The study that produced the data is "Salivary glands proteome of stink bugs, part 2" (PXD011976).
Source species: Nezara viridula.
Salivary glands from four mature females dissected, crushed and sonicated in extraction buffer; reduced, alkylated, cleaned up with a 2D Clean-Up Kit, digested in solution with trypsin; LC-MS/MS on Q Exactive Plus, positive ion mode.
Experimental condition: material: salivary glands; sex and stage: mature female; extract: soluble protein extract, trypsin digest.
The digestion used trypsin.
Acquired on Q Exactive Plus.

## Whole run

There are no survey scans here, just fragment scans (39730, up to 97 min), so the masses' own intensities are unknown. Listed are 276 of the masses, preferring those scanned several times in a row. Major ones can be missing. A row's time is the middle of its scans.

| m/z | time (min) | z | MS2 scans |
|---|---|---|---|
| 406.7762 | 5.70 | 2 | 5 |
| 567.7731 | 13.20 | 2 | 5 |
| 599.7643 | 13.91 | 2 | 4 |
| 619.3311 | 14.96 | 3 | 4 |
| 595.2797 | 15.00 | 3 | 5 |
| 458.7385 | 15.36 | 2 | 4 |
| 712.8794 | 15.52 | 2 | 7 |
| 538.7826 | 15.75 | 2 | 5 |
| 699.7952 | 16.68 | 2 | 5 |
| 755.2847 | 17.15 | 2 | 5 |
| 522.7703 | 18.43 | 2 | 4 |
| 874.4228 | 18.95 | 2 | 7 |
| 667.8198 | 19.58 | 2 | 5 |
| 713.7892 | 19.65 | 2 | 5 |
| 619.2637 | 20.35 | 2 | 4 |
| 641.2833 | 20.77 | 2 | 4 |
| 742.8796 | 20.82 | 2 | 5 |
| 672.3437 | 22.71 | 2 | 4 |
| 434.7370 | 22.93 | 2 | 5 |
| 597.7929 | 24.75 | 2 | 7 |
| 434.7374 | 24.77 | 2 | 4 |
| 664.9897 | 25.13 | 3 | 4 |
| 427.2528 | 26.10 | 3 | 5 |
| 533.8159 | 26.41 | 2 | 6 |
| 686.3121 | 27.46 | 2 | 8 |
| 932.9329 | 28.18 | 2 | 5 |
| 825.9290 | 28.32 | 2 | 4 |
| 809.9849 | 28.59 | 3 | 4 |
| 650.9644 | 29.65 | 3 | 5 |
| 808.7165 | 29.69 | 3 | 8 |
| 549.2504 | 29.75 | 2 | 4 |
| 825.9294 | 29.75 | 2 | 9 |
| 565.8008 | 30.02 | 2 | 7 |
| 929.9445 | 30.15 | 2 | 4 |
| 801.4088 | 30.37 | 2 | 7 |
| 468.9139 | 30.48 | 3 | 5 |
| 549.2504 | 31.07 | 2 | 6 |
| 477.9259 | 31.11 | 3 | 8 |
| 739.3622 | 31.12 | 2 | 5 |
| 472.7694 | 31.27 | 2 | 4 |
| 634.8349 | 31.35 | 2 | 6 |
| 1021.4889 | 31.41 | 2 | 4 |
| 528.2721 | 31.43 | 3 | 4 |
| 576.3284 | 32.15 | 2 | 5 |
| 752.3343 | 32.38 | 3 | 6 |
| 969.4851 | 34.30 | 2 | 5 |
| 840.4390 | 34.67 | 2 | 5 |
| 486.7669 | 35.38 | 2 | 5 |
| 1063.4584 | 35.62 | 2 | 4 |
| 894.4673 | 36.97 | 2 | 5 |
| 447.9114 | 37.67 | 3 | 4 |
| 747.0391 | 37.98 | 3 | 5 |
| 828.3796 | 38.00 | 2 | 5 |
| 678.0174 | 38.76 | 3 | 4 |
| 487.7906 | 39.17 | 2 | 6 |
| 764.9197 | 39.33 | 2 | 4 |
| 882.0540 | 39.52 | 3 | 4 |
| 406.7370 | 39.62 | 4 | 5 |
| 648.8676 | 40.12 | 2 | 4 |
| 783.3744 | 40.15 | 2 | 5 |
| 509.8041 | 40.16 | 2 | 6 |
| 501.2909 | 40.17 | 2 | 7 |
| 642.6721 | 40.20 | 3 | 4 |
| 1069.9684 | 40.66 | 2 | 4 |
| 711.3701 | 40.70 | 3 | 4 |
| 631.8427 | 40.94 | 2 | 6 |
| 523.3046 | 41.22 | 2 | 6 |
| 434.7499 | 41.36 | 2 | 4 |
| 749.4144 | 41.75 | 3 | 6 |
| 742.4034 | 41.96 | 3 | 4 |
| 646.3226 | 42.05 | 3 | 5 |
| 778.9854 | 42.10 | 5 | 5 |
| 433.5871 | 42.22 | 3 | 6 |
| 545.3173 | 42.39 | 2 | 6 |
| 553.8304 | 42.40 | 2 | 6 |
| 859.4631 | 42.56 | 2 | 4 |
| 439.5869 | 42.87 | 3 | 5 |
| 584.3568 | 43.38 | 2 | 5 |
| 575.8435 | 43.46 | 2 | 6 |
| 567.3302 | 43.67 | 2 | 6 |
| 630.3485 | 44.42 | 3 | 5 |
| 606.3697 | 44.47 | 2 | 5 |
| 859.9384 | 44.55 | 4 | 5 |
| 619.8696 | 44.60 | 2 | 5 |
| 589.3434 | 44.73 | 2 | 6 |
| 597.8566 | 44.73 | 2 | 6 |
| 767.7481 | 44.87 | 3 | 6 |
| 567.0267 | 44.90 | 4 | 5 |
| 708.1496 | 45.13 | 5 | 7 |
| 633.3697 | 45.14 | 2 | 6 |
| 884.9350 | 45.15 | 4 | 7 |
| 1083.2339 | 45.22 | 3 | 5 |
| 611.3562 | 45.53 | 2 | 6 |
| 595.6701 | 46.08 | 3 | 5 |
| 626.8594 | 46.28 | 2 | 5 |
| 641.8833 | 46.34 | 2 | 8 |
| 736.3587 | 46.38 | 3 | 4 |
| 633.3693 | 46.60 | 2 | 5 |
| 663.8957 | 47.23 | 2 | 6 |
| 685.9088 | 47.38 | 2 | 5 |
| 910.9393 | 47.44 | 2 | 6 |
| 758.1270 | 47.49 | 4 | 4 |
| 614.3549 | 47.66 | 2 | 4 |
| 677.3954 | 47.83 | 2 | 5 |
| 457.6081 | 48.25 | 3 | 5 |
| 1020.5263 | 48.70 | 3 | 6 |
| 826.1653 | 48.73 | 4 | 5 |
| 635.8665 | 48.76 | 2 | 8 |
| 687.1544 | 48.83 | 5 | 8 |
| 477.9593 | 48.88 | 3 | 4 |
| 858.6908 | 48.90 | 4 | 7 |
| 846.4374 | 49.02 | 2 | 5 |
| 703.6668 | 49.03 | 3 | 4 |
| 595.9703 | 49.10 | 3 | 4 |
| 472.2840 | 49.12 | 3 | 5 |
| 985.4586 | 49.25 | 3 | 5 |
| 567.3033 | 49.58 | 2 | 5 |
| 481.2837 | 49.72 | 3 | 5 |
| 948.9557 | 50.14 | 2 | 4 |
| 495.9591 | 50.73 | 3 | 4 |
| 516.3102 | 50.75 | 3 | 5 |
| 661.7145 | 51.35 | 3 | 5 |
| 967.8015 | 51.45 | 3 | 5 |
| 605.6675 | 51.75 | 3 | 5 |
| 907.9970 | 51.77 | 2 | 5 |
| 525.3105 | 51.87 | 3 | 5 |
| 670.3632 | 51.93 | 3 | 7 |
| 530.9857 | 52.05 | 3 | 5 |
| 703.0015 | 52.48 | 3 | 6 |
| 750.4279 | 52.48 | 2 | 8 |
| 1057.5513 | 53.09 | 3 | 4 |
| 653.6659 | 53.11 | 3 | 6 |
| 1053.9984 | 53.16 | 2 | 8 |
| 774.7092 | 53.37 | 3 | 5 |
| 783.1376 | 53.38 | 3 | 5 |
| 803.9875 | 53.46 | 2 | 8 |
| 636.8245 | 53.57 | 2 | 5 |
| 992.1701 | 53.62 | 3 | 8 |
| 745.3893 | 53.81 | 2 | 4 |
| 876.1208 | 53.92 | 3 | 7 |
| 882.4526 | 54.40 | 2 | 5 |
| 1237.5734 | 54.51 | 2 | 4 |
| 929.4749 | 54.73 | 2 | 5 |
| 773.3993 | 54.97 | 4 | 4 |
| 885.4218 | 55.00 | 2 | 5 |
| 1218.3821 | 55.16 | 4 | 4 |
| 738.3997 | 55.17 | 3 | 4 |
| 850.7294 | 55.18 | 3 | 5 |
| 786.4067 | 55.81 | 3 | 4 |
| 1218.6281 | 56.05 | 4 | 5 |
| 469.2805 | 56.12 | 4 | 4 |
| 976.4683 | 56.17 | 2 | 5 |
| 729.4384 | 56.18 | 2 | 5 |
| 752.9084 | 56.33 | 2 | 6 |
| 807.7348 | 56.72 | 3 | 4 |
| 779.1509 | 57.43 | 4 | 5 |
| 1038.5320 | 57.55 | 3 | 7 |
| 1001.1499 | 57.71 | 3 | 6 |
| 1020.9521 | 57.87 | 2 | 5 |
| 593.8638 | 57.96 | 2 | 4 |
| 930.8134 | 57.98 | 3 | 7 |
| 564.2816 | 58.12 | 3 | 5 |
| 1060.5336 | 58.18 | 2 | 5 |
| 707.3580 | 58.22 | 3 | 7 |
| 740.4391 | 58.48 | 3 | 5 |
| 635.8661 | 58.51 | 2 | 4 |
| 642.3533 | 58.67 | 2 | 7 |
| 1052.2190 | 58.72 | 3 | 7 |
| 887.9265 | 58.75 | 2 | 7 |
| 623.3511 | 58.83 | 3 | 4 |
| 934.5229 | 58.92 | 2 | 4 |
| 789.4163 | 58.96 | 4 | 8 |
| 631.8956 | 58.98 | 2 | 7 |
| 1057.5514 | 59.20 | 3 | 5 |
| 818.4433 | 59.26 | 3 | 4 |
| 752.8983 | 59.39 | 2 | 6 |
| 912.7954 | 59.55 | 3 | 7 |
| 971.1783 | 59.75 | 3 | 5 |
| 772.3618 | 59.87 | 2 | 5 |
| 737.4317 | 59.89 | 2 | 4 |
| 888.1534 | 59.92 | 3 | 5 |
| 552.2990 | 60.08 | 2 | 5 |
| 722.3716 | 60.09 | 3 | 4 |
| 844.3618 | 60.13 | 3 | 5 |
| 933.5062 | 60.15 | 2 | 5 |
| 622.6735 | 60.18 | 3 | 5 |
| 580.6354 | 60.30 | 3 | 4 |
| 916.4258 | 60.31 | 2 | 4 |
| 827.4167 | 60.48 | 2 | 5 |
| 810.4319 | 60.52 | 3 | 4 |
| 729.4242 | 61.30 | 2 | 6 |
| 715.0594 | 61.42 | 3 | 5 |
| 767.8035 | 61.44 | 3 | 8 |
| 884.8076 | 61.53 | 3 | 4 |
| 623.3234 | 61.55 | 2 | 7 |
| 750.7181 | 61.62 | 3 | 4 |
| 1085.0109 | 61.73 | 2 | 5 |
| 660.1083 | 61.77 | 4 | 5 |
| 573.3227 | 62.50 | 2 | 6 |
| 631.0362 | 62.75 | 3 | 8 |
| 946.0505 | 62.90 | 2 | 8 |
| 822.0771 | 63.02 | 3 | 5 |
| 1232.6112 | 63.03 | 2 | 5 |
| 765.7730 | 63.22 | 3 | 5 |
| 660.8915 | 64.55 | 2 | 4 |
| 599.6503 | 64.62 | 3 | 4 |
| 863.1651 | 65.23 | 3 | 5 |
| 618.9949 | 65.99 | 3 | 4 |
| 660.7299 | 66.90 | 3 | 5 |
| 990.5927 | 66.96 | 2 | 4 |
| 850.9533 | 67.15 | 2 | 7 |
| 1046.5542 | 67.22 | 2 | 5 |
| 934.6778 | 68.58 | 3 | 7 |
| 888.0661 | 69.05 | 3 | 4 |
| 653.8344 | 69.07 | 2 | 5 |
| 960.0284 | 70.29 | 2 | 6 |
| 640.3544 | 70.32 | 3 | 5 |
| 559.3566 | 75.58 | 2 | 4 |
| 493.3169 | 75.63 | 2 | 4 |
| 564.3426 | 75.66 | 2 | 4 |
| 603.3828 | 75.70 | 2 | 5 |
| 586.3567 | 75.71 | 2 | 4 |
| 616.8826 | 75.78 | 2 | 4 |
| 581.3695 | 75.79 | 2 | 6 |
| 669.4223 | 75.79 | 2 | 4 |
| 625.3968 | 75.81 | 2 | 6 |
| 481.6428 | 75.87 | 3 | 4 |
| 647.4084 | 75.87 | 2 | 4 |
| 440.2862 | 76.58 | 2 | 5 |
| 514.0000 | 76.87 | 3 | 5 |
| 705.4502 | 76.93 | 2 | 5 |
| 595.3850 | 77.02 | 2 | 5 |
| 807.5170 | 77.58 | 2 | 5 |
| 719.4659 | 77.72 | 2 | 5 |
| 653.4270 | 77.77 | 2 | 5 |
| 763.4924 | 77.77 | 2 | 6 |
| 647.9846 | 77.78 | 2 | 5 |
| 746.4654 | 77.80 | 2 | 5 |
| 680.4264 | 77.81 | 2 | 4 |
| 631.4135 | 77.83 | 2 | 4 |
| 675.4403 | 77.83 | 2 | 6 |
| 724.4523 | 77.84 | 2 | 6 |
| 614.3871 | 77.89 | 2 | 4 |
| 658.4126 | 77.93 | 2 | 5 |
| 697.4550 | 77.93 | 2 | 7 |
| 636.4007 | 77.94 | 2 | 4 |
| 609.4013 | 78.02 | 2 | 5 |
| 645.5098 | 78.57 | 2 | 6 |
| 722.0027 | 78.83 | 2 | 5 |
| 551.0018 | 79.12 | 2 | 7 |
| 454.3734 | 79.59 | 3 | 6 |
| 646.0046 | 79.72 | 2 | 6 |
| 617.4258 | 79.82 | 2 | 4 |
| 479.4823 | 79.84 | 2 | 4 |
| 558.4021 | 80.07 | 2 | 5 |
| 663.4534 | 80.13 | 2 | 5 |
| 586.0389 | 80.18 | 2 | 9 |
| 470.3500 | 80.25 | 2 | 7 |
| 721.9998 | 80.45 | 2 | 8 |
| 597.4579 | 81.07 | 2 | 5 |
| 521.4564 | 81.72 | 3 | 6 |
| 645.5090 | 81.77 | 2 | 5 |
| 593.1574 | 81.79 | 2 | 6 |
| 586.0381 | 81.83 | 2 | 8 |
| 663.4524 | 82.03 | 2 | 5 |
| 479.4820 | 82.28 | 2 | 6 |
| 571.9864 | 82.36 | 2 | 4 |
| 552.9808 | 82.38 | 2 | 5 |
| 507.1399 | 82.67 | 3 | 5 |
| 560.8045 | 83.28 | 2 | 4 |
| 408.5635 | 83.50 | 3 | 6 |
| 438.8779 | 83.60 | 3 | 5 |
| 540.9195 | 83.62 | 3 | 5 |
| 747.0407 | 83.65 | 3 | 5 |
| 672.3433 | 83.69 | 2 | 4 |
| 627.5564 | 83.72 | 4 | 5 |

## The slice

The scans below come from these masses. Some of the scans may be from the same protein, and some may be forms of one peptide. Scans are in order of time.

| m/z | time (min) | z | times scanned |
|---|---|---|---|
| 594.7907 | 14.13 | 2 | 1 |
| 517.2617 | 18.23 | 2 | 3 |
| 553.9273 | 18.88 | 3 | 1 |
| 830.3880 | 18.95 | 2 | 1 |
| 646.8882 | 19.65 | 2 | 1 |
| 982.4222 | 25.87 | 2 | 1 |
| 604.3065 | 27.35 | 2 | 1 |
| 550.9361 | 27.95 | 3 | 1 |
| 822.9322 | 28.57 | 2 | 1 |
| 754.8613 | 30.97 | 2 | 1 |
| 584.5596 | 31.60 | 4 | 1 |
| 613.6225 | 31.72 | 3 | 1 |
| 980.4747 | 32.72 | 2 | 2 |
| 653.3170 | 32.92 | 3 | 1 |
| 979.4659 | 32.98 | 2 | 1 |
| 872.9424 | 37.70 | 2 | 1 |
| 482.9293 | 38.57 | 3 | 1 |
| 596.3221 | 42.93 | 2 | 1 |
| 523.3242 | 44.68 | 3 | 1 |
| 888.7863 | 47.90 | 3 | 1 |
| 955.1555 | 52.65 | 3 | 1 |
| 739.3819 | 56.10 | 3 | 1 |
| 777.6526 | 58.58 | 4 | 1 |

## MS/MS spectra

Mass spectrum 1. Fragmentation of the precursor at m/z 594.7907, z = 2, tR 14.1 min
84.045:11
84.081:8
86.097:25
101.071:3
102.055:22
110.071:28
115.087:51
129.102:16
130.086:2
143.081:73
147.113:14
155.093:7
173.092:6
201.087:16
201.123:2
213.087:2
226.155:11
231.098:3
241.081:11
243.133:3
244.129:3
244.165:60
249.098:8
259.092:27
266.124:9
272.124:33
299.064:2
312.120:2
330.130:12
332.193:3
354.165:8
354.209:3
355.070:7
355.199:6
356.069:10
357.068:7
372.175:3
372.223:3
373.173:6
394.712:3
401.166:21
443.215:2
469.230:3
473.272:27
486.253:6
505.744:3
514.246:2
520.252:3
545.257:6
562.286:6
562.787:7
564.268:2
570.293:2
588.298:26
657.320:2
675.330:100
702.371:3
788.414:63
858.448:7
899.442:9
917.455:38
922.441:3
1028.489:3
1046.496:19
Peak annotations:
ion	m/z
imm. E-H2O	84.045
imm. K-NH3	84.081
imm. L/I	86.097
imm. Q	101.071
imm. E	102.055
a2	115.087
y1-H2O	129.102
y1-NH3	130.086
b2	143.081
y1	147.113
int(AE-CO)	173.092
int(AE)	201.087
int(LS)	201.123
y2-H2O	226.155
int(EE-CO)	231.098
int(EE-H2O)	241.081
int(EL)	243.133
a3	244.129
y2	244.165
int(EE)	259.092
b3	272.124
int(AEE-H2O)	312.120
int(AEE)	330.130
int(EEL-H2O)	354.165
y3-NH3	355.199
int(EEL)	372.175
y3	372.223
a4	373.173
y7++	394.712
b4	401.166
int(AEEL)	443.215
y4	473.272
a5	486.253
b5	514.246
y5-H2O	570.293
y5	588.298
y6-H2O	657.320
y6	675.330
y7	788.414
y8-H2O	899.442
y8	917.455
y9-H2O	1028.489
y9	1046.496
Best match: AAEELSDTQPK
Conf.: secure, 99%
Protein: Glycogen [starch] synthase (NEZAVI_LOCUS6788, A0A9P0H7F2)

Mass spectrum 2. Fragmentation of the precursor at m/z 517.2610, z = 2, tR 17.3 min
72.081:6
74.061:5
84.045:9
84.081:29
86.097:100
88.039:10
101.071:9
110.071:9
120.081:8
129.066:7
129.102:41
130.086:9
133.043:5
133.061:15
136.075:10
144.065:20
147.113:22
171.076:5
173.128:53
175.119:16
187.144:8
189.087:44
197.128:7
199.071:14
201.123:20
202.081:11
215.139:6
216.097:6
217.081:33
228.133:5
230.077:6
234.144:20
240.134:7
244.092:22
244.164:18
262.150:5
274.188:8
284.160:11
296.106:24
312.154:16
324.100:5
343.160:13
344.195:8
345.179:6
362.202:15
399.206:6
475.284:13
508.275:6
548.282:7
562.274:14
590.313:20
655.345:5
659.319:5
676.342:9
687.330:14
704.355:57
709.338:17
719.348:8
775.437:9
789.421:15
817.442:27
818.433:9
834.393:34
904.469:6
Peak annotations:
ion	m/z
imm. T	74.061
imm. Q-NH3	84.045
imm. K-NH3	84.081
imm. L/I	86.097
a1	88.039
imm. Q	101.071
y1-H2O	129.102
y1-NH3	130.086
y1	147.113
int(TL-CO)	187.144
a2	189.087
int(TL-H2O)	197.128
b2-H2O	199.071
int(ND-CO)	202.081
int(TL)	215.139
int(QS)	216.097
b2	217.081
int(LN)	228.133
int(ND)	230.077
y2	234.144
b3-H2O	312.154
int(LND)	343.160
y3-H2O	344.195
y3-NH3	345.179
y3	362.202
y4	475.284
y5	590.313
y6-NH3	687.330
y6	704.355
y7	817.442
Best match: DTLNDIQSK
Conf.: secure, 99%
Protein: Glycogen [starch] synthase (NEZAVI_LOCUS6788, A0A9P0H7F2)

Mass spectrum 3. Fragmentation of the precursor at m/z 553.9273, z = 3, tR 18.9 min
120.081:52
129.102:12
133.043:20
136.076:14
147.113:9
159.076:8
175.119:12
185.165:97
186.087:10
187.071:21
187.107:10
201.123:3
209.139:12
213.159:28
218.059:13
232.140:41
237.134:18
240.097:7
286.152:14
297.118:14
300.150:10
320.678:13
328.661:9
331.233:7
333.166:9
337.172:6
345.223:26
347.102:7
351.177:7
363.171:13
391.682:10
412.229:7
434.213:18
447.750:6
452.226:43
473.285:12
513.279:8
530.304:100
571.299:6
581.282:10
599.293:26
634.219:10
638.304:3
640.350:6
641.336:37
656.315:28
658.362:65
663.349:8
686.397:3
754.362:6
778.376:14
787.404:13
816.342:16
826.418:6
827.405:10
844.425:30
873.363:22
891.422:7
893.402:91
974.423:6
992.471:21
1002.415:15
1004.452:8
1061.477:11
Peak annotations:
ion	m/z
imm. F	120.081
imm. C(cam)	133.043
int(GE-CO)	159.076
y1	175.119
int(QG)	186.087
int(GE)	187.071
a2	209.139
int(GC(cam))	218.059
y2	232.140
b2	237.134
b5++	300.150
b6++	328.661
b3-H2O	333.166
y3	345.223
int(C(cam)GE)	347.102
b3	351.177
b4-H2O	434.213
b4	452.226
y4	473.285
y5-NH3	513.279
y5	530.304
a5	571.299
b5-H2O	581.282
b5	599.293
b6-H2O	638.304
y6-NH3	641.336
b6	656.315
y6	658.362
y7	787.404
b7	816.342
y8-H2O	826.418
y8-NH3	827.405
y8	844.425
b8	873.363
b9	1002.415
y9	1004.452
y10	1061.477
Best match: HVNTFGC(cam)GEQGQLGR
Conf.: secure, 99%
Protein: RCC1-like domain-containing protein (NEZAVI_LOCUS6676, A0A9P0H7A1)

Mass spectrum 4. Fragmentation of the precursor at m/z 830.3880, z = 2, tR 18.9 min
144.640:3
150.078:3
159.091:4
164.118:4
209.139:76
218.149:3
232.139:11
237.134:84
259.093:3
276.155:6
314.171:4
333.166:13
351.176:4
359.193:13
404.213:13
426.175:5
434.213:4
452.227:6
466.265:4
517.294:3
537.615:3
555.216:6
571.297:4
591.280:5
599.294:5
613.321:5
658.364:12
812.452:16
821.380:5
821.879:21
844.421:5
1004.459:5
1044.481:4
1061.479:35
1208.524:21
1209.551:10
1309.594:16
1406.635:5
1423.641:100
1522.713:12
The same neutral mass as scan 3, in a different charge state and at about the same time. Shared peaks include that scan's b3, b4, b5, y2, y6, y8, y9 and y10.
Peak annotations:
ion	m/z
a2	209.139
y2	232.139
b2	237.134
b3-H2O	333.166
b3	351.176
b4-H2O	434.213
b4	452.227
a5	571.297
b5	599.294
y6	658.364
prec-H2O++	821.380
prec-NH3++	821.879
y8	844.421
y9	1004.459
y10	1061.479
y12	1309.594
y13	1423.641
y14	1522.713
Best match: HVNTFGC(cam)GEQGQLGR
Conf.: secure, 99%
Protein: RCC1-like domain-containing protein (NEZAVI_LOCUS6676, A0A9P0H7A1)

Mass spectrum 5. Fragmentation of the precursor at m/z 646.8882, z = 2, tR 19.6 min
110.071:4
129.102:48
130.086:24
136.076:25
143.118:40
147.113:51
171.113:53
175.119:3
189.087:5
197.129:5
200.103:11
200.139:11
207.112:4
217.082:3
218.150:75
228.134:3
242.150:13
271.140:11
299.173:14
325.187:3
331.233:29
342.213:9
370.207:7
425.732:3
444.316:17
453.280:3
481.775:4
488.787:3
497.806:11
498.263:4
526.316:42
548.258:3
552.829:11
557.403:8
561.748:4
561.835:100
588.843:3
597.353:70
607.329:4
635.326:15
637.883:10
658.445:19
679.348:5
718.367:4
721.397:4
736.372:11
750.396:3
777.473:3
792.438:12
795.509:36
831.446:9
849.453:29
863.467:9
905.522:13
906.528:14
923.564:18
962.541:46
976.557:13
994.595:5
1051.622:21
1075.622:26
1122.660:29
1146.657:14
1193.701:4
Peak annotations:
ion	m/z
imm. H	110.071
y1-H2O	129.102
y1-NH3	130.086
a2	143.118
y1	147.113
b2	171.113
int(AQ)	200.103
y2-H2O	200.139
y2	218.150
b3	242.150
int(AAGA)	271.140
b4	299.173
y3	331.233
a5	342.213
b5	370.207
y4	444.316
y8-H2O++	453.280
b10++	481.775
y9++	497.806
b6	498.263
y10++	526.316
y11-H2O++	552.829
y5	557.403
y11++	561.835
y12-NH3++	588.843
y12++	597.353
a7	607.329
b7	635.326
prec-H2O++	637.883
y6	658.445
b8-H2O	718.367
b8	736.372
y7	795.509
b9-H2O	831.446
b9	849.453
y8-NH3	906.528
y8	923.564
b10	962.541
y9	994.595
y10	1051.622
b11	1075.622
y11	1122.660
b12	1146.657
y12	1193.701
Best match: VAAGAQHTIIIAK
Conf.: secure, 99%
Protein: RCC1-like domain-containing protein (NEZAVI_LOCUS6676, A0A9P0H7A1)

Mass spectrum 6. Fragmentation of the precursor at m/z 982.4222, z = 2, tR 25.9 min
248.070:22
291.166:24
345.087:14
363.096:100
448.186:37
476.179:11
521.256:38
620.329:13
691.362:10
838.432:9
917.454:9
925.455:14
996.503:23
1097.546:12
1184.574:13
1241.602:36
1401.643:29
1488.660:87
Peak annotations:
ion	m/z
b2	248.070
y3	291.166
b3-H2O	345.087
b3	363.096
a4	448.186
b4	476.179
y5	521.256
y6	620.329
y7	691.362
y8	838.432
y9	925.455
y10	996.503
y11	1097.546
y12	1184.574
y13	1241.602
y14	1401.643
y15	1488.660
Best match: C(cam)SDISC(cam)GSTASFAVTESGK
Conf.: secure, 99%
Protein: RCC1-like domain-containing protein (NEZAVI_LOCUS6676, A0A9P0H7A1)

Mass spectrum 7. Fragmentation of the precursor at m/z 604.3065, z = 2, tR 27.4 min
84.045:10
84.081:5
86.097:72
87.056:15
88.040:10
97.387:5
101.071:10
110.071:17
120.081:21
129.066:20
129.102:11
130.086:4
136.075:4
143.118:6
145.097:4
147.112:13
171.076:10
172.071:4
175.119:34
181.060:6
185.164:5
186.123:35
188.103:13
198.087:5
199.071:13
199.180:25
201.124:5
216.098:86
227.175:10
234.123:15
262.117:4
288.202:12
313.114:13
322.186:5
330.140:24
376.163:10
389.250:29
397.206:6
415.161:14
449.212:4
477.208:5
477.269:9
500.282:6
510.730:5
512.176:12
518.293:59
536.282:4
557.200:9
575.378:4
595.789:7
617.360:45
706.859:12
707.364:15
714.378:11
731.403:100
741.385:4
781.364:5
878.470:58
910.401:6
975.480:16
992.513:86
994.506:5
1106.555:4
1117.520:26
Peak annotations:
ion	m/z
imm. E-H2O	84.045
imm. L/I	86.097
imm. N	87.056
imm. F	120.081
y1	175.119
a2	188.103
b2-H2O	198.087
b2-NH3	199.071
b2	216.098
int(NF-CO)	234.123
int(NF)	262.117
y2	288.202
b3-NH3	313.114
b3	330.140
int(NNF)	376.163
y3	389.250
a4	449.212
b4	477.208
y4-H2O	500.282
y4	518.293
prec-NH3++	595.789
y5	617.360
y6-NH3	714.378
y6	731.403
y7	878.470
y8-NH3	975.480
y8	992.513
y9	1106.555
Best match: TNNFNVETLR
Conf.: secure, 99%
Protein: Glycogen [starch] synthase (NEZAVI_LOCUS6788, A0A9P0H7F2)

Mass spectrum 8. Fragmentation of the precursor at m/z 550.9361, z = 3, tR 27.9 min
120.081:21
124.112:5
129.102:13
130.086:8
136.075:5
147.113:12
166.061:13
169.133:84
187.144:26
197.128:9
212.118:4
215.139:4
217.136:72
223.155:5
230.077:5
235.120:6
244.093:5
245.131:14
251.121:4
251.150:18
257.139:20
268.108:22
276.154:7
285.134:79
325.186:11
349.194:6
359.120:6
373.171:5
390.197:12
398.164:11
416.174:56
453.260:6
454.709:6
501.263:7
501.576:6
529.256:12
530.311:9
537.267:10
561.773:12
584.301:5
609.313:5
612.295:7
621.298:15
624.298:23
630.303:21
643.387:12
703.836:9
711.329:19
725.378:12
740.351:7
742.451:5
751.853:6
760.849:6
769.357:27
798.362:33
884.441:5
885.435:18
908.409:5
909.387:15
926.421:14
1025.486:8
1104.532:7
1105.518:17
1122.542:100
Peak annotations:
ion	m/z
imm. F	120.081
y1-H2O	129.102
y1-NH3	130.086
y1	147.113
int(PV-CO)	169.133
int(PV)	197.128
a2	217.136
int(HP)	235.120
int(NE)	244.093
b2	245.131
int(FH-CO)	257.139
y2	276.154
int(FH)	285.134
int(PVQ)	325.186
y3-NH3	373.171
y3	390.197
int(MFH)	416.174
y8-H2O++	454.709
a4	501.263
b4	529.256
y4	537.267
y10++	561.773
y11-H2O++	621.298
y5	624.298
y11++	630.303
y12++	703.836
y6	711.329
b6	725.378
y13-NH3++	760.849
y13++	769.357
y7	798.362
y8-H2O	908.409
y8-NH3	909.387
y8	926.421
y9	1025.486
y10-H2O	1104.532
y10-NH3	1105.518
y10	1122.542
Best match: IMFHPVQSSSFNEK
Conf.: secure, 99%
Protein: RCC1-like domain-containing protein (NEZAVI_LOCUS6676, A0A9P0H7A1)

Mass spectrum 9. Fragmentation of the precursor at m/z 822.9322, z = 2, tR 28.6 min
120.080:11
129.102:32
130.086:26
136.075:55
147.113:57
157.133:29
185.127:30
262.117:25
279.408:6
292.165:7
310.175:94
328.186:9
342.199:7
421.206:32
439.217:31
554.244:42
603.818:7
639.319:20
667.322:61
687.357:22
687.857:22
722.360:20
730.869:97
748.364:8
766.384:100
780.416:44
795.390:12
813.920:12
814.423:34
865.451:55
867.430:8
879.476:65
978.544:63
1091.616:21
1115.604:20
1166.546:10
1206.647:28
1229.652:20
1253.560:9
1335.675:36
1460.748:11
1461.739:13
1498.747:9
Peak annotations:
ion	m/z
y1-H2O	129.102
y1-NH3	130.086
imm. Y	136.075
y1	147.113
a2	157.133
b2	185.127
y2-H2O	292.165
y2	310.175
int(LLD)	342.199
y3-H2O	421.206
y3	439.217
y4	554.244
b12++	603.818
a7	639.319
b7	667.322
y12++	687.357
y12++ isotope	687.857
y13-NH3++	722.360
y13++	730.869
b8-H2O	748.364
b8	766.384
y6	780.416
prec-H2O++	813.920
prec-NH3++	814.423
b9	865.451
y7	879.476
b10	978.544
b11	1091.616
y9	1115.604
b12	1206.647
y10	1229.652
b13	1335.675
y13	1460.748
y13 isotope	1461.739
b14	1498.747
Best match: IASGSNHVVLLDEYK
Conf.: secure, 99%
Protein: RCC1-like domain-containing protein (NEZAVI_LOCUS6676, A0A9P0H7A1)

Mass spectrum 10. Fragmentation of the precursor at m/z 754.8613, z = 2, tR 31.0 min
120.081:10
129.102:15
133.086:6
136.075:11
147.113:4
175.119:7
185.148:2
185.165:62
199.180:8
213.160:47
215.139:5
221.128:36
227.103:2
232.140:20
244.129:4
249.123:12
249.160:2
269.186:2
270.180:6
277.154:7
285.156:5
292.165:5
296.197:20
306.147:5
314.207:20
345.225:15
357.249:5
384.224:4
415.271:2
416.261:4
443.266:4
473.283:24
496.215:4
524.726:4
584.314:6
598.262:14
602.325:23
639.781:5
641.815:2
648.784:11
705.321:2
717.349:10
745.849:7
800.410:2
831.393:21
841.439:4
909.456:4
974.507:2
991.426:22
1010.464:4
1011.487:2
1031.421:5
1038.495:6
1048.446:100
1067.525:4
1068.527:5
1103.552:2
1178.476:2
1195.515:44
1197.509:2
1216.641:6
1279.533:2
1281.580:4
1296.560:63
Peak annotations:
ion	m/z
imm. F	120.081
y1	175.119
a2	185.165
b2	213.160
int(IT)	215.139
int(TF-CO)	221.128
y2	232.140
int(TF)	249.123
b3-H2O	296.197
int(TFG)	306.147
b3	314.207
y3	345.225
y4	416.261
b4-H2O	443.266
y5	473.283
y9++	496.215
y10++	524.726
y6-H2O	584.314
y11++	598.262
y6	602.325
y12-H2O++	639.781
y12++	648.784
y13++	705.321
y7	717.349
prec-H2O++	745.849
y8	831.393
y9	991.426
y10-NH3	1031.421
y10	1048.446
y11	1195.515
y12-NH3	1279.533
y12	1296.560
Best match: VITFGC(cam)NDEGALGR
Conf.: secure, 99%
Protein: RCC1-like domain-containing protein (NEZAVI_LOCUS6676, A0A9P0H7A1)

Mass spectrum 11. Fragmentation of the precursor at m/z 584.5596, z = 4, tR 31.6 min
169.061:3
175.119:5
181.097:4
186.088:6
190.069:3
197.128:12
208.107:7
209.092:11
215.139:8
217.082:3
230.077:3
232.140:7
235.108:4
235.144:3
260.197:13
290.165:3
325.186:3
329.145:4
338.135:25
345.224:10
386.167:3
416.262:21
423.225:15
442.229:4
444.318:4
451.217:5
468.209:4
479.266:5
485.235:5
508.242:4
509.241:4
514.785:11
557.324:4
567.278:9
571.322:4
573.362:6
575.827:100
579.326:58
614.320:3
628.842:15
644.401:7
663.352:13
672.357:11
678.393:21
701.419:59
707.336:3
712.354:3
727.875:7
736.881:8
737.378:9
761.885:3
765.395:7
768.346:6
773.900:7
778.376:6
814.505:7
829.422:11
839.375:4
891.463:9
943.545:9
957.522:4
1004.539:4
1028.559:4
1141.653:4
Peak annotations:
ion	m/z
y1	175.119
y2	232.140
y5++	290.165
y3	345.224
y4	416.262
b9++	479.266
b10++	514.785
b11++	571.322
y5	579.326
b12++	628.842
b13-H2O++	663.352
b13++	672.357
y6	678.393
b14-H2O++	727.875
b14++	736.881
y14-H2O++	737.378
b15++	765.395
b16++	829.422
b9	957.522
b10	1028.559
b11	1141.653
Best match: VAIGQHHTIALDSEGQVYALGR
Conf.: secure, 99%
Protein: RCC1-like domain-containing protein (NEZAVI_LOCUS6676, A0A9P0H7A1)

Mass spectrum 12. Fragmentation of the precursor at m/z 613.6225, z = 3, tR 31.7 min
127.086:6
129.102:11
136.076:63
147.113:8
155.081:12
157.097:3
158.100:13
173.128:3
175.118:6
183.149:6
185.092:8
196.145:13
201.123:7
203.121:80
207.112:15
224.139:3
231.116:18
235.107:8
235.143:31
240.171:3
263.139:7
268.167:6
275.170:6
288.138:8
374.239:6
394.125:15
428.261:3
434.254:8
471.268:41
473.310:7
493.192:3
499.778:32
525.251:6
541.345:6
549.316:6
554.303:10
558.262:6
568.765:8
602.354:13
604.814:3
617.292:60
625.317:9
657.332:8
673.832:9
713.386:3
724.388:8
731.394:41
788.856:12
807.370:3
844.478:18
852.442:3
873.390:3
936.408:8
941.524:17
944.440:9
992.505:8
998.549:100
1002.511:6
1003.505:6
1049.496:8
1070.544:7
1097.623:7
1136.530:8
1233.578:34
Peak annotations:
ion	m/z
imm. Y	136.076
y1	175.118
a2	235.143
b2	263.139
int(YDD)	394.125
y3	434.254
b4	493.192
y8++	525.251
y9++	568.765
y10++	617.292
y11++	673.832
y13++	788.856
y6	807.370
y7	936.408
y8	1049.496
y9	1136.530
y10	1233.578
Best match: VYDDIPSLEEEDKMR
Conf.: secure, 99%
Protein: Glycogen [starch] synthase (NEZAVI_LOCUS6788, A0A9P0H7F2)

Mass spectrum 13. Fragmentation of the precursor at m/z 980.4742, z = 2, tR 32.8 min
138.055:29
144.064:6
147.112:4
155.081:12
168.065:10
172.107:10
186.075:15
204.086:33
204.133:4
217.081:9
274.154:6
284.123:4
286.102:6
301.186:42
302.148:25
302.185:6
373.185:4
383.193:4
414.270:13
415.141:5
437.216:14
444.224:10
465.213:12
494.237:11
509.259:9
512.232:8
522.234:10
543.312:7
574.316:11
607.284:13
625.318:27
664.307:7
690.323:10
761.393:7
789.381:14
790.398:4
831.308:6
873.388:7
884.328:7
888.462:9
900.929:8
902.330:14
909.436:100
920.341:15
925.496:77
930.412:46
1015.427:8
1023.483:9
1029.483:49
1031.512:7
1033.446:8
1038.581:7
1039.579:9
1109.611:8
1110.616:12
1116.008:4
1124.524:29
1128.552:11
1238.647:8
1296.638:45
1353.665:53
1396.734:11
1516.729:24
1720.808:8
Peak annotations:
ion	m/z
y1	147.112
y2	204.133
b2	217.081
int(PGE)	284.123
b3-H2O	286.102
y3	301.186
int(PGEV)	383.193
y4	414.270
b4-H2O	415.141
int(PGEVE)	512.232
y5	543.312
int(PGEVEL)	625.318
b9-H2O	902.330
b9	920.341
y9	925.496
b10-H2O	1015.427
y10	1038.581
y10 isotope	1039.579
y11	1109.611
y11 isotope	1110.616
y12	1238.647
y14	1396.734
Best match: DTSEEGTEAIPGEVELPGK at M+2
Conf.: probable, 90%
Protein: RCC1-like domain-containing protein (NEZAVI_LOCUS6676, A0A9P0H7A1)

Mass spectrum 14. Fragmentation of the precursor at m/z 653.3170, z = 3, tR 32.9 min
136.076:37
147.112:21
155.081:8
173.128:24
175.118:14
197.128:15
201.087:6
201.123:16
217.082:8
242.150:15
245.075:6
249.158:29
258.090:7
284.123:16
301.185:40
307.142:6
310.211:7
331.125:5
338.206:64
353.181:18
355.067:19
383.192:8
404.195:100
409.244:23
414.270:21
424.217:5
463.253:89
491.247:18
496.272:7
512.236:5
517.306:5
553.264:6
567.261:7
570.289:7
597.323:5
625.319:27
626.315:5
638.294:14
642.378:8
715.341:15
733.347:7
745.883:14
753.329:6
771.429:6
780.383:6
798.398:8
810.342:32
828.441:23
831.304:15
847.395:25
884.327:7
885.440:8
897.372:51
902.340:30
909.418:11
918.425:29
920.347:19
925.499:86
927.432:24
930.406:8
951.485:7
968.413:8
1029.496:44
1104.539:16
Peak annotations:
ion	m/z
y1	147.112
b2	217.082
int(PGE)	284.123
y3	301.185
int(PGEV)	383.192
y4	414.270
y9++	463.253
int(PGEVE)	512.236
int(PGEVEL)	625.319
y6	642.378
y7	771.429
y8	828.441
b8-H2O	831.304
b9-H2O	902.340
b9	920.347
y9	925.499
Best match: DTSEEGTEAIPGEVELPGK
Conf.: probable, 90%
Protein: RCC1-like domain-containing protein (NEZAVI_LOCUS6676, A0A9P0H7A1)

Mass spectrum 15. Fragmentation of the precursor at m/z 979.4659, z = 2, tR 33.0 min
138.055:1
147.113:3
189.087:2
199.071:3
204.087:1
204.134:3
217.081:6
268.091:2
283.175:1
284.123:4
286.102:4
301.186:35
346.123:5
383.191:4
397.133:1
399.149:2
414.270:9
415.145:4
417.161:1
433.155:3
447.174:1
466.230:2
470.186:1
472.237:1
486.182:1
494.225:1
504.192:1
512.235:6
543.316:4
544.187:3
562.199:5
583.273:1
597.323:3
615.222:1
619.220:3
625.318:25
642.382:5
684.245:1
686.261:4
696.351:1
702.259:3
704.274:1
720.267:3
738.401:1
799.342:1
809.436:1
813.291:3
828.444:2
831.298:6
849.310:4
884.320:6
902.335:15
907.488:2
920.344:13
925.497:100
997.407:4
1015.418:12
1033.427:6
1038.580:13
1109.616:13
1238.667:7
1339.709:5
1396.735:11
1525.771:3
Same neutral mass as scan 14, in a different charge state and at about the same time. Shared peaks include scan 14's b2, b9, y1, y3, y4, y6, y8 and y9.
Peak annotations:
ion	m/z
y1	147.113
a2	189.087
b2-H2O	199.071
y2	204.134
b2	217.081
y3-H2O	283.175
int(PGE)	284.123
b3-H2O	286.102
y3	301.186
int(SEE)	346.123
int(PGEV)	383.191
y4	414.270
b4-H2O	415.145
int(EEGT)	417.161
b4	433.155
int(TSEE)	447.174
int(PGEVE)	512.235
y5	543.316
b5-H2O	544.187
b5	562.199
b6	619.220
int(PGEVEL)	625.318
y6	642.382
b7-H2O	702.259
b7	720.267
y8	828.444
b8-H2O	831.298
b8	849.310
b9-H2O	902.335
y9-H2O	907.488
b9	920.344
y9	925.497
b10-H2O	1015.418
b10	1033.427
y10	1038.580
y11	1109.616
y12	1238.667
y13	1339.709
y14	1396.735
y15	1525.771
Best match: DTSEEGTEAIPGEVELPGK
Conf.: secure, 99%
Protein: RCC1-like domain-containing protein (NEZAVI_LOCUS6676, A0A9P0H7A1)

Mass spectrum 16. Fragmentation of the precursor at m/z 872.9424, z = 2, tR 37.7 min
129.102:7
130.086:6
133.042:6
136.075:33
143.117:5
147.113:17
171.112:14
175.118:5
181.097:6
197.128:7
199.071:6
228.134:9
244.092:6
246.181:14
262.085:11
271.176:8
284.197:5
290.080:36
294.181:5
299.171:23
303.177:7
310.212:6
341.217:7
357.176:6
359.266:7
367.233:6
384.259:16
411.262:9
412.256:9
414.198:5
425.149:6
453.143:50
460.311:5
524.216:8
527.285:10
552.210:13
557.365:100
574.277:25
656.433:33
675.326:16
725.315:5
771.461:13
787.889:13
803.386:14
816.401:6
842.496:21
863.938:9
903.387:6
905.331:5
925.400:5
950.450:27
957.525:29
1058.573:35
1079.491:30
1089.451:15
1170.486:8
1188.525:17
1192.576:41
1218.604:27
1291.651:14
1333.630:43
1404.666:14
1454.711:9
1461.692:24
Peak annotations:
ion	m/z
y1-H2O	129.102
y1-NH3	130.086
imm. C(cam)	133.042
a2	143.117
y1	147.113
b2	171.112
int(VP)	197.128
int(GLG)	228.134
int(GAD)	244.092
y2	246.181
int(C(cam)T)	262.085
b3	284.197
int(GLGA)	299.171
b4	341.217
int(LGAD)	357.176
y3	359.266
a5	384.259
int(VPTL)	411.262
b5	412.256
y4	460.311
b6	527.285
y5	557.365
y6	656.433
y7	771.461
y15++	787.889
y16++	816.401
y8	842.496
prec-H2O++	863.938
b9	903.387
y9	957.525
y10	1058.573
b11	1089.451
b12	1188.525
y11	1218.604
y12	1333.630
y13	1404.666
y14	1461.692
Best match: LGLGADC(cam)TDADVPTLVK
Conf.: secure, 99%
Protein: RCC1-like domain-containing protein (NEZAVI_LOCUS6676, A0A9P0H7A1)

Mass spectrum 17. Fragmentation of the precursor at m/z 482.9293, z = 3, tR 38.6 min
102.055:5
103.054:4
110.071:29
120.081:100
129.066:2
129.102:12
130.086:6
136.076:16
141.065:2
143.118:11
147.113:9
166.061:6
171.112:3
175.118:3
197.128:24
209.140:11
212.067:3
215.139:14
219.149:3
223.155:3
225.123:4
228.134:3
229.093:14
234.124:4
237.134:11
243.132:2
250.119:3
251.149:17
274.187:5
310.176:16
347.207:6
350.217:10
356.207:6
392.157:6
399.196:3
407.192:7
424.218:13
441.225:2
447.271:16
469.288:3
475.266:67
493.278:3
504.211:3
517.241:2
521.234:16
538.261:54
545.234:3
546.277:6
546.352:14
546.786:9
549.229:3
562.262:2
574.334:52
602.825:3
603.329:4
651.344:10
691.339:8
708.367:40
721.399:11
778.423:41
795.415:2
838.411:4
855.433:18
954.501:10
Peak annotations:
ion	m/z
a1	102.055
imm. H	110.071
imm. F	120.081
y1-H2O	129.102
y1-NH3	130.086
imm. Y	136.076
int(GL-CO)	143.118
y1	147.113
int(GL)	171.112
int(HV-CO)	209.140
a2	215.139
int(IH-CO)	223.155
b2-H2O	225.123
int(LN)	228.134
int(NN)	229.093
int(HV)	237.134
b2	243.132
int(IH)	251.149
y2	310.176
int(IHV)	350.217
int(NNY)	392.157
int(GLNN)	399.196
y3-NH3	407.192
y3	424.218
int(HVFG)	441.225
b4-H2O	475.266
b4	493.278
y4-NH3	521.234
y4	538.261
b5-H2O	574.334
y10++	602.825
y10++ isotope	603.329
y5	651.344
y6-NH3	691.339
y6	708.367
b6-H2O	721.399
b7-H2O	778.423
y7-NH3	838.411
y7	855.433
y8	954.501
Best match: ELIHVFGLNNYK
Conf.: secure, 99%
Protein: RCC1-like domain-containing protein (NEZAVI_LOCUS6676, A0A9P0H7A1)

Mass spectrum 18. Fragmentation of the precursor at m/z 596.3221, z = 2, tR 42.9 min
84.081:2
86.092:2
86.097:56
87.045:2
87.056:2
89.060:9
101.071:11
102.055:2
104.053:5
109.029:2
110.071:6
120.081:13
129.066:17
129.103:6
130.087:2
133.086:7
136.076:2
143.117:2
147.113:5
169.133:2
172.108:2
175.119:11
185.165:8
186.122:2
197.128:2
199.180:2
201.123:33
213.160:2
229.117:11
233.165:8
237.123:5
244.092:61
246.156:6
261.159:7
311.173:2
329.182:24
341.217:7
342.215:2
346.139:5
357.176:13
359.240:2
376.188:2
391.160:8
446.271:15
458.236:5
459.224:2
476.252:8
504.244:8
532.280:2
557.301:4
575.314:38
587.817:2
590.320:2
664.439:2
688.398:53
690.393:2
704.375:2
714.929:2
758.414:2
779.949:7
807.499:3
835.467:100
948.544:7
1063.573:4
Peak annotations:
ion	m/z
imm. L/I	86.097
a2	101.071
imm. E	102.055
imm. F	120.081
b2	129.066
y1	175.119
int(SL)	201.123
int(DI)	229.117
int(IF-CO)	233.165
b3	244.092
y2	246.156
int(IF)	261.159
a4	329.182
y3-NH3	342.215
b4	357.176
y3	359.240
int(DIF)	376.188
y4	446.271
a5	476.252
b5	504.244
y5-H2O	557.301
y5	575.314
y6	688.398
y7	835.467
y8	948.544
y9	1063.573
Best match: GADIFIESLAR
Conf.: secure, 99%
Protein: Glycogen [starch] synthase (NEZAVI_LOCUS6788, A0A9P0H7F2)

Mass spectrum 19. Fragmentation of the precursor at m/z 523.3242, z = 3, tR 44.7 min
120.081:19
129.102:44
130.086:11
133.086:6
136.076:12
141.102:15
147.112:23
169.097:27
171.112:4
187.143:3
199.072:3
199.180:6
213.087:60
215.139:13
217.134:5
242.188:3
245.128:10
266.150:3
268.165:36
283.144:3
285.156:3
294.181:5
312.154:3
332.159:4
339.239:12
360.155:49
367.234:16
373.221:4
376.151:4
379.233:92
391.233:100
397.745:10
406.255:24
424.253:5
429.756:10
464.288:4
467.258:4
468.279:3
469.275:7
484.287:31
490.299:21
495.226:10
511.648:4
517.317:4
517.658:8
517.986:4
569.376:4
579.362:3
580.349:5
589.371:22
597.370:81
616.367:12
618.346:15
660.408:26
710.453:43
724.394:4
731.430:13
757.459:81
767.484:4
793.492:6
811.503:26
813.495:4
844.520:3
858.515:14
Peak annotations:
ion	m/z
imm. F	120.081
y1-H2O	129.102
y1-NH3	130.086
b3-H2O++	141.102
y1	147.112
b2-NH3	169.097
int(GL)	171.112
int(LT-CO)	187.143
int(LT)	215.139
int(PF-CO)	217.134
int(PF)	245.128
int(PAV)	268.165
y2	294.181
int(PAVV)	367.234
y3-H2O	373.221
y7++	379.233
y3	391.233
b8-NH3++	397.745
b8++	406.255
y8++	429.756
int(PAVVP)	464.288
b5-NH3	467.258
b5	484.287
y4	490.299
prec-H2O+++	517.317
a6	569.376
b6-H2O	579.362
b6-NH3	580.349
y5	589.371
b6	597.370
y6	660.408
b7	710.453
y7	757.459
b8-H2O	793.492
b8	811.503
Best match: KGLGQLLTPAVVPFK
Conf.: secure, 99%
Protein: RCC1-like domain-containing protein (NEZAVI_LOCUS6676, A0A9P0H7A1)

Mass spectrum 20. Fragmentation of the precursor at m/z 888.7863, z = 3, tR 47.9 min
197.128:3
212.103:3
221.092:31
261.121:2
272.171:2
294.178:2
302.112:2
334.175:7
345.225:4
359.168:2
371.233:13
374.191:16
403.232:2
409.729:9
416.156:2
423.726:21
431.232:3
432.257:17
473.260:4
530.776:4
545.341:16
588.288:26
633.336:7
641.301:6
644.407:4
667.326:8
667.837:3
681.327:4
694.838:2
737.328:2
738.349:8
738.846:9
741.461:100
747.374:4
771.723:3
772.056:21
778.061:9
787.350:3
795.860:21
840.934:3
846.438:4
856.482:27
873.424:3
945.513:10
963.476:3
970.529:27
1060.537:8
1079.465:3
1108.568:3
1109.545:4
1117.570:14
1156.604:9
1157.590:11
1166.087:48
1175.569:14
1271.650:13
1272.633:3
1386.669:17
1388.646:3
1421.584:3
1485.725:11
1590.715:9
Peak annotations:
ion	m/z
int(PV)	197.128
b2	221.092
int(PPV)	294.178
int(DW)	302.112
b3	334.175
y3	345.225
y7++	371.233
a4	403.232
int(DWN)	416.156
b4	431.232
y4	432.257
y5	545.341
int(PPVTTH)	633.336
y6	644.407
y7	741.461
y15-H2O++	840.934
y8	856.482
y9	970.529
y19-NH3++	1060.537
y20-H2O++	1108.568
y20++	1117.570
y10	1156.604
y21-NH3++	1157.590
y21++	1166.087
y11	1271.650
y12	1386.669
y13	1485.725
Best match: YGLPPVTTHNVVDDWNDPVLSAVR
Conf.: secure, 99%
Protein: Glycogen [starch] synthase (NEZAVI_LOCUS6788, A0A9P0H7F2)

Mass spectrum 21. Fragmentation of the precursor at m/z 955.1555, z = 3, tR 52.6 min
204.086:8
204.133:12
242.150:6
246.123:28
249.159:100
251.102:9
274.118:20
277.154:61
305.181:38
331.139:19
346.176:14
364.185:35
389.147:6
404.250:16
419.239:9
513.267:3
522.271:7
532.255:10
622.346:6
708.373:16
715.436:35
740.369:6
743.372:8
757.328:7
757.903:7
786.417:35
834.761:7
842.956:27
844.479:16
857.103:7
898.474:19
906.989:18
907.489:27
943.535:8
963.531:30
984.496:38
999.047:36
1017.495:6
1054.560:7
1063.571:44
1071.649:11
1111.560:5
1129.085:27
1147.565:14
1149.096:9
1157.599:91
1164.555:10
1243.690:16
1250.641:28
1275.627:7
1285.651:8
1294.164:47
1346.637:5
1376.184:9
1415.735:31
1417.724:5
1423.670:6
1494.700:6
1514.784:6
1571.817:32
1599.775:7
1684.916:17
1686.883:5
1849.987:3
Peak annotations:
ion	m/z
y2	204.133
int(LQ)	242.150
int(SW-CO)	246.123
a2	249.159
int(YS)	251.102
int(SW)	274.118
b2	277.154
y3	305.181
int(SWG)	331.139
b3-H2O	346.176
b3	364.185
int(GMEA)	389.147
y4	404.250
b4-H2O	532.255
y12++	622.346
y14++	708.373
y7	715.436
y15++	757.903
y16++	786.417
y17++	842.956
y8	844.479
y18-NH3++	898.474
y18++	906.989
y18++ isotope	907.489
y9	943.535
y19++	963.531
y20++	999.047
y21-H2O++	1054.560
y21++	1063.571
y10	1071.649
y22++	1129.085
y23-NH3++	1149.096
y23++	1157.599
y12	1243.690
y24++	1250.641
y25-NH3++	1285.651
y25++	1294.164
y14	1415.735
y15	1514.784
y16	1571.817
y17	1684.916
Best match: LYSWGMEALQLGVGDGDKVEPTLVTGK
Conf.: secure, 99%
Protein: RCC1-like domain-containing protein (NEZAVI_LOCUS6676, A0A9P0H7A1)

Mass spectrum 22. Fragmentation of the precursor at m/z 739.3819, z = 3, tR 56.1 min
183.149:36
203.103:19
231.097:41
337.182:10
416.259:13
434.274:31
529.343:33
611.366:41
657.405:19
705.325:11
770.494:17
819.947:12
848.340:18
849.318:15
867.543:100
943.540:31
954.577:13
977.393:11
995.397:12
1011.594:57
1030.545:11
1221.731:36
Peak annotations:
ion	m/z
a2	203.103
b2	231.097
y4	416.259
y8++	434.274
y5	529.343
y12++	611.366
y6	657.405
y7	770.494
b7	848.340
y8	867.543
y9	954.577
b8-H2O	977.393
b8	995.397
y10	1011.594
y12	1221.731
Best match: TEVEEMEFPLGSPLQLAVAR
Conf.: secure, 99%
Protein: Glycogen [starch] synthase (NEZAVI_LOCUS6788, A0A9P0H7F2)

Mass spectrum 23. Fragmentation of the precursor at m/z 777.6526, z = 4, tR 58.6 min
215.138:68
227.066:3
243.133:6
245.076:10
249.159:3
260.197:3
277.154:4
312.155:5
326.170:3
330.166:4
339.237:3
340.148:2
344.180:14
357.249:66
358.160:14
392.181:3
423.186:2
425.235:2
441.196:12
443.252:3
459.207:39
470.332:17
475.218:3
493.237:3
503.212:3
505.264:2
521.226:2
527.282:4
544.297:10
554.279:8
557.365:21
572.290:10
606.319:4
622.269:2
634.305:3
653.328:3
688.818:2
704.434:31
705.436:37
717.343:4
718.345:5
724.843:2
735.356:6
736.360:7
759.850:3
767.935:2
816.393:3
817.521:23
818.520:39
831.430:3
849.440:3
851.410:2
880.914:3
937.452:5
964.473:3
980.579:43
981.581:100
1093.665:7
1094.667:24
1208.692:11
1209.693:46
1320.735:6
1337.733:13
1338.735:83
Peak annotations:
ion	m/z
y13++	688.818
y15++	759.850
y16++	816.393
y17++	880.914
y18++	937.452
Best match: SKPAVVPDLNNVIEIAAGGMHSIC(cam)LTADSK
Conf.: uncertain, 60%
Protein: RCC1-like domain-containing protein (NEZAVI_LOCUS6676, A0A9P0H7A1), if the peptide is right
Apparently also in the isolation window: TLEDIYLFSLPIK (2+), giving b2 215.138, y2 260.197, b3 344.180, y3 357.249, b4 459.207, y4 470.332, y5 557.365, b5 572.290, y6 704.434, b6 735.356, y8 980.579, y9 1093.665, y10 1208.692, y11 1337.733

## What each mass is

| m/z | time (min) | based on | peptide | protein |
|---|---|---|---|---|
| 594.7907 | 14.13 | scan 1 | AAEELSDTQPK | Glycogen [starch] synthase (A0A9P0H7F2) |
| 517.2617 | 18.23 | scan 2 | DTLNDIQSK | Glycogen [starch] synthase (A0A9P0H7F2) |
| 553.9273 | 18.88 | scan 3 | HVNTFGC(cam)GEQGQLGR | RCC1-like domain-containing protein (A0A9P0H7A1) |
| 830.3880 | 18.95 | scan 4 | HVNTFGC(cam)GEQGQLGR | RCC1-like domain-containing protein (A0A9P0H7A1) |
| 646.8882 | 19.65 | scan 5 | VAAGAQHTIIIAK | RCC1-like domain-containing protein (A0A9P0H7A1) |
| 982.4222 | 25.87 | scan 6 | C(cam)SDISC(cam)GSTASFAVTESGK | RCC1-like domain-containing protein (A0A9P0H7A1) |
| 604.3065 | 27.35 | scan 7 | TNNFNVETLR | Glycogen [starch] synthase (A0A9P0H7F2) |
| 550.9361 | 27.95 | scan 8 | IMFHPVQSSSFNEK | RCC1-like domain-containing protein (A0A9P0H7A1) |
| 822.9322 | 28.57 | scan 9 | IASGSNHVVLLDEYK | RCC1-like domain-containing protein (A0A9P0H7A1) |
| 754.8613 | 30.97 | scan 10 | VITFGC(cam)NDEGALGR | RCC1-like domain-containing protein (A0A9P0H7A1) |
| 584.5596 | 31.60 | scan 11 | VAIGQHHTIALDSEGQVYALGR | RCC1-like domain-containing protein (A0A9P0H7A1) |
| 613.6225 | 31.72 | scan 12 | VYDDIPSLEEEDKMR | Glycogen [starch] synthase (A0A9P0H7F2) |
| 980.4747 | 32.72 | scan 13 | DTSEEGTEAIPGEVELPGK at M+2 | RCC1-like domain-containing protein (A0A9P0H7A1) |
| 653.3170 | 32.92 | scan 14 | DTSEEGTEAIPGEVELPGK | RCC1-like domain-containing protein (A0A9P0H7A1) |
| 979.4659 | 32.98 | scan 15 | DTSEEGTEAIPGEVELPGK | RCC1-like domain-containing protein (A0A9P0H7A1) |
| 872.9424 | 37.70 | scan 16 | LGLGADC(cam)TDADVPTLVK | RCC1-like domain-containing protein (A0A9P0H7A1) |
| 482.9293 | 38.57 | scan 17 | ELIHVFGLNNYK | RCC1-like domain-containing protein (A0A9P0H7A1) |
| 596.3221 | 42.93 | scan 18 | GADIFIESLAR | Glycogen [starch] synthase (A0A9P0H7F2) |
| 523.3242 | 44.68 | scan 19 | KGLGQLLTPAVVPFK | RCC1-like domain-containing protein (A0A9P0H7A1) |
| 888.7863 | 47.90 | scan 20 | YGLPPVTTHNVVDDWNDPVLSAVR | Glycogen [starch] synthase (A0A9P0H7F2) |
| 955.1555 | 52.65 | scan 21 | LYSWGMEALQLGVGDGDKVEPTLVTGK | RCC1-like domain-containing protein (A0A9P0H7A1) |
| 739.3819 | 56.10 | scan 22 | TEVEEMEFPLGSPLQLAVAR | Glycogen [starch] synthase (A0A9P0H7F2) |
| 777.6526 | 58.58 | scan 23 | SKPAVVPDLNNVIEIAAGGMHSIC(cam)LTADSK (uncertain) | RCC1-like domain-containing protein (A0A9P0H7A1), if the peptide is right |

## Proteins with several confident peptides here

- Scans 1, 2, 7, 12, 18, 20 and 22: 7 peptides of Glycogen [starch] synthase (NEZAVI_LOCUS6788, A0A9P0H7F2). These scans cover residues 79-98, 173-183, 347-357, 381-390, 400-408, 447-470 and 625-639 of its 681 residues.
- Scans 3, 4, 5, 6, 8, 9, 10, 11, 13, 14, 15, 16, 17, 19 and 21: 12 peptides of RCC1-like domain-containing protein (NEZAVI_LOCUS6676, A0A9P0H7A1). These scans cover residues 92-124, 181-210, 222-236, 260-271, 280-293, 298-319, 325-341, 348-393 and 403-415 of its 419 residues. Scan 23 may belong here too.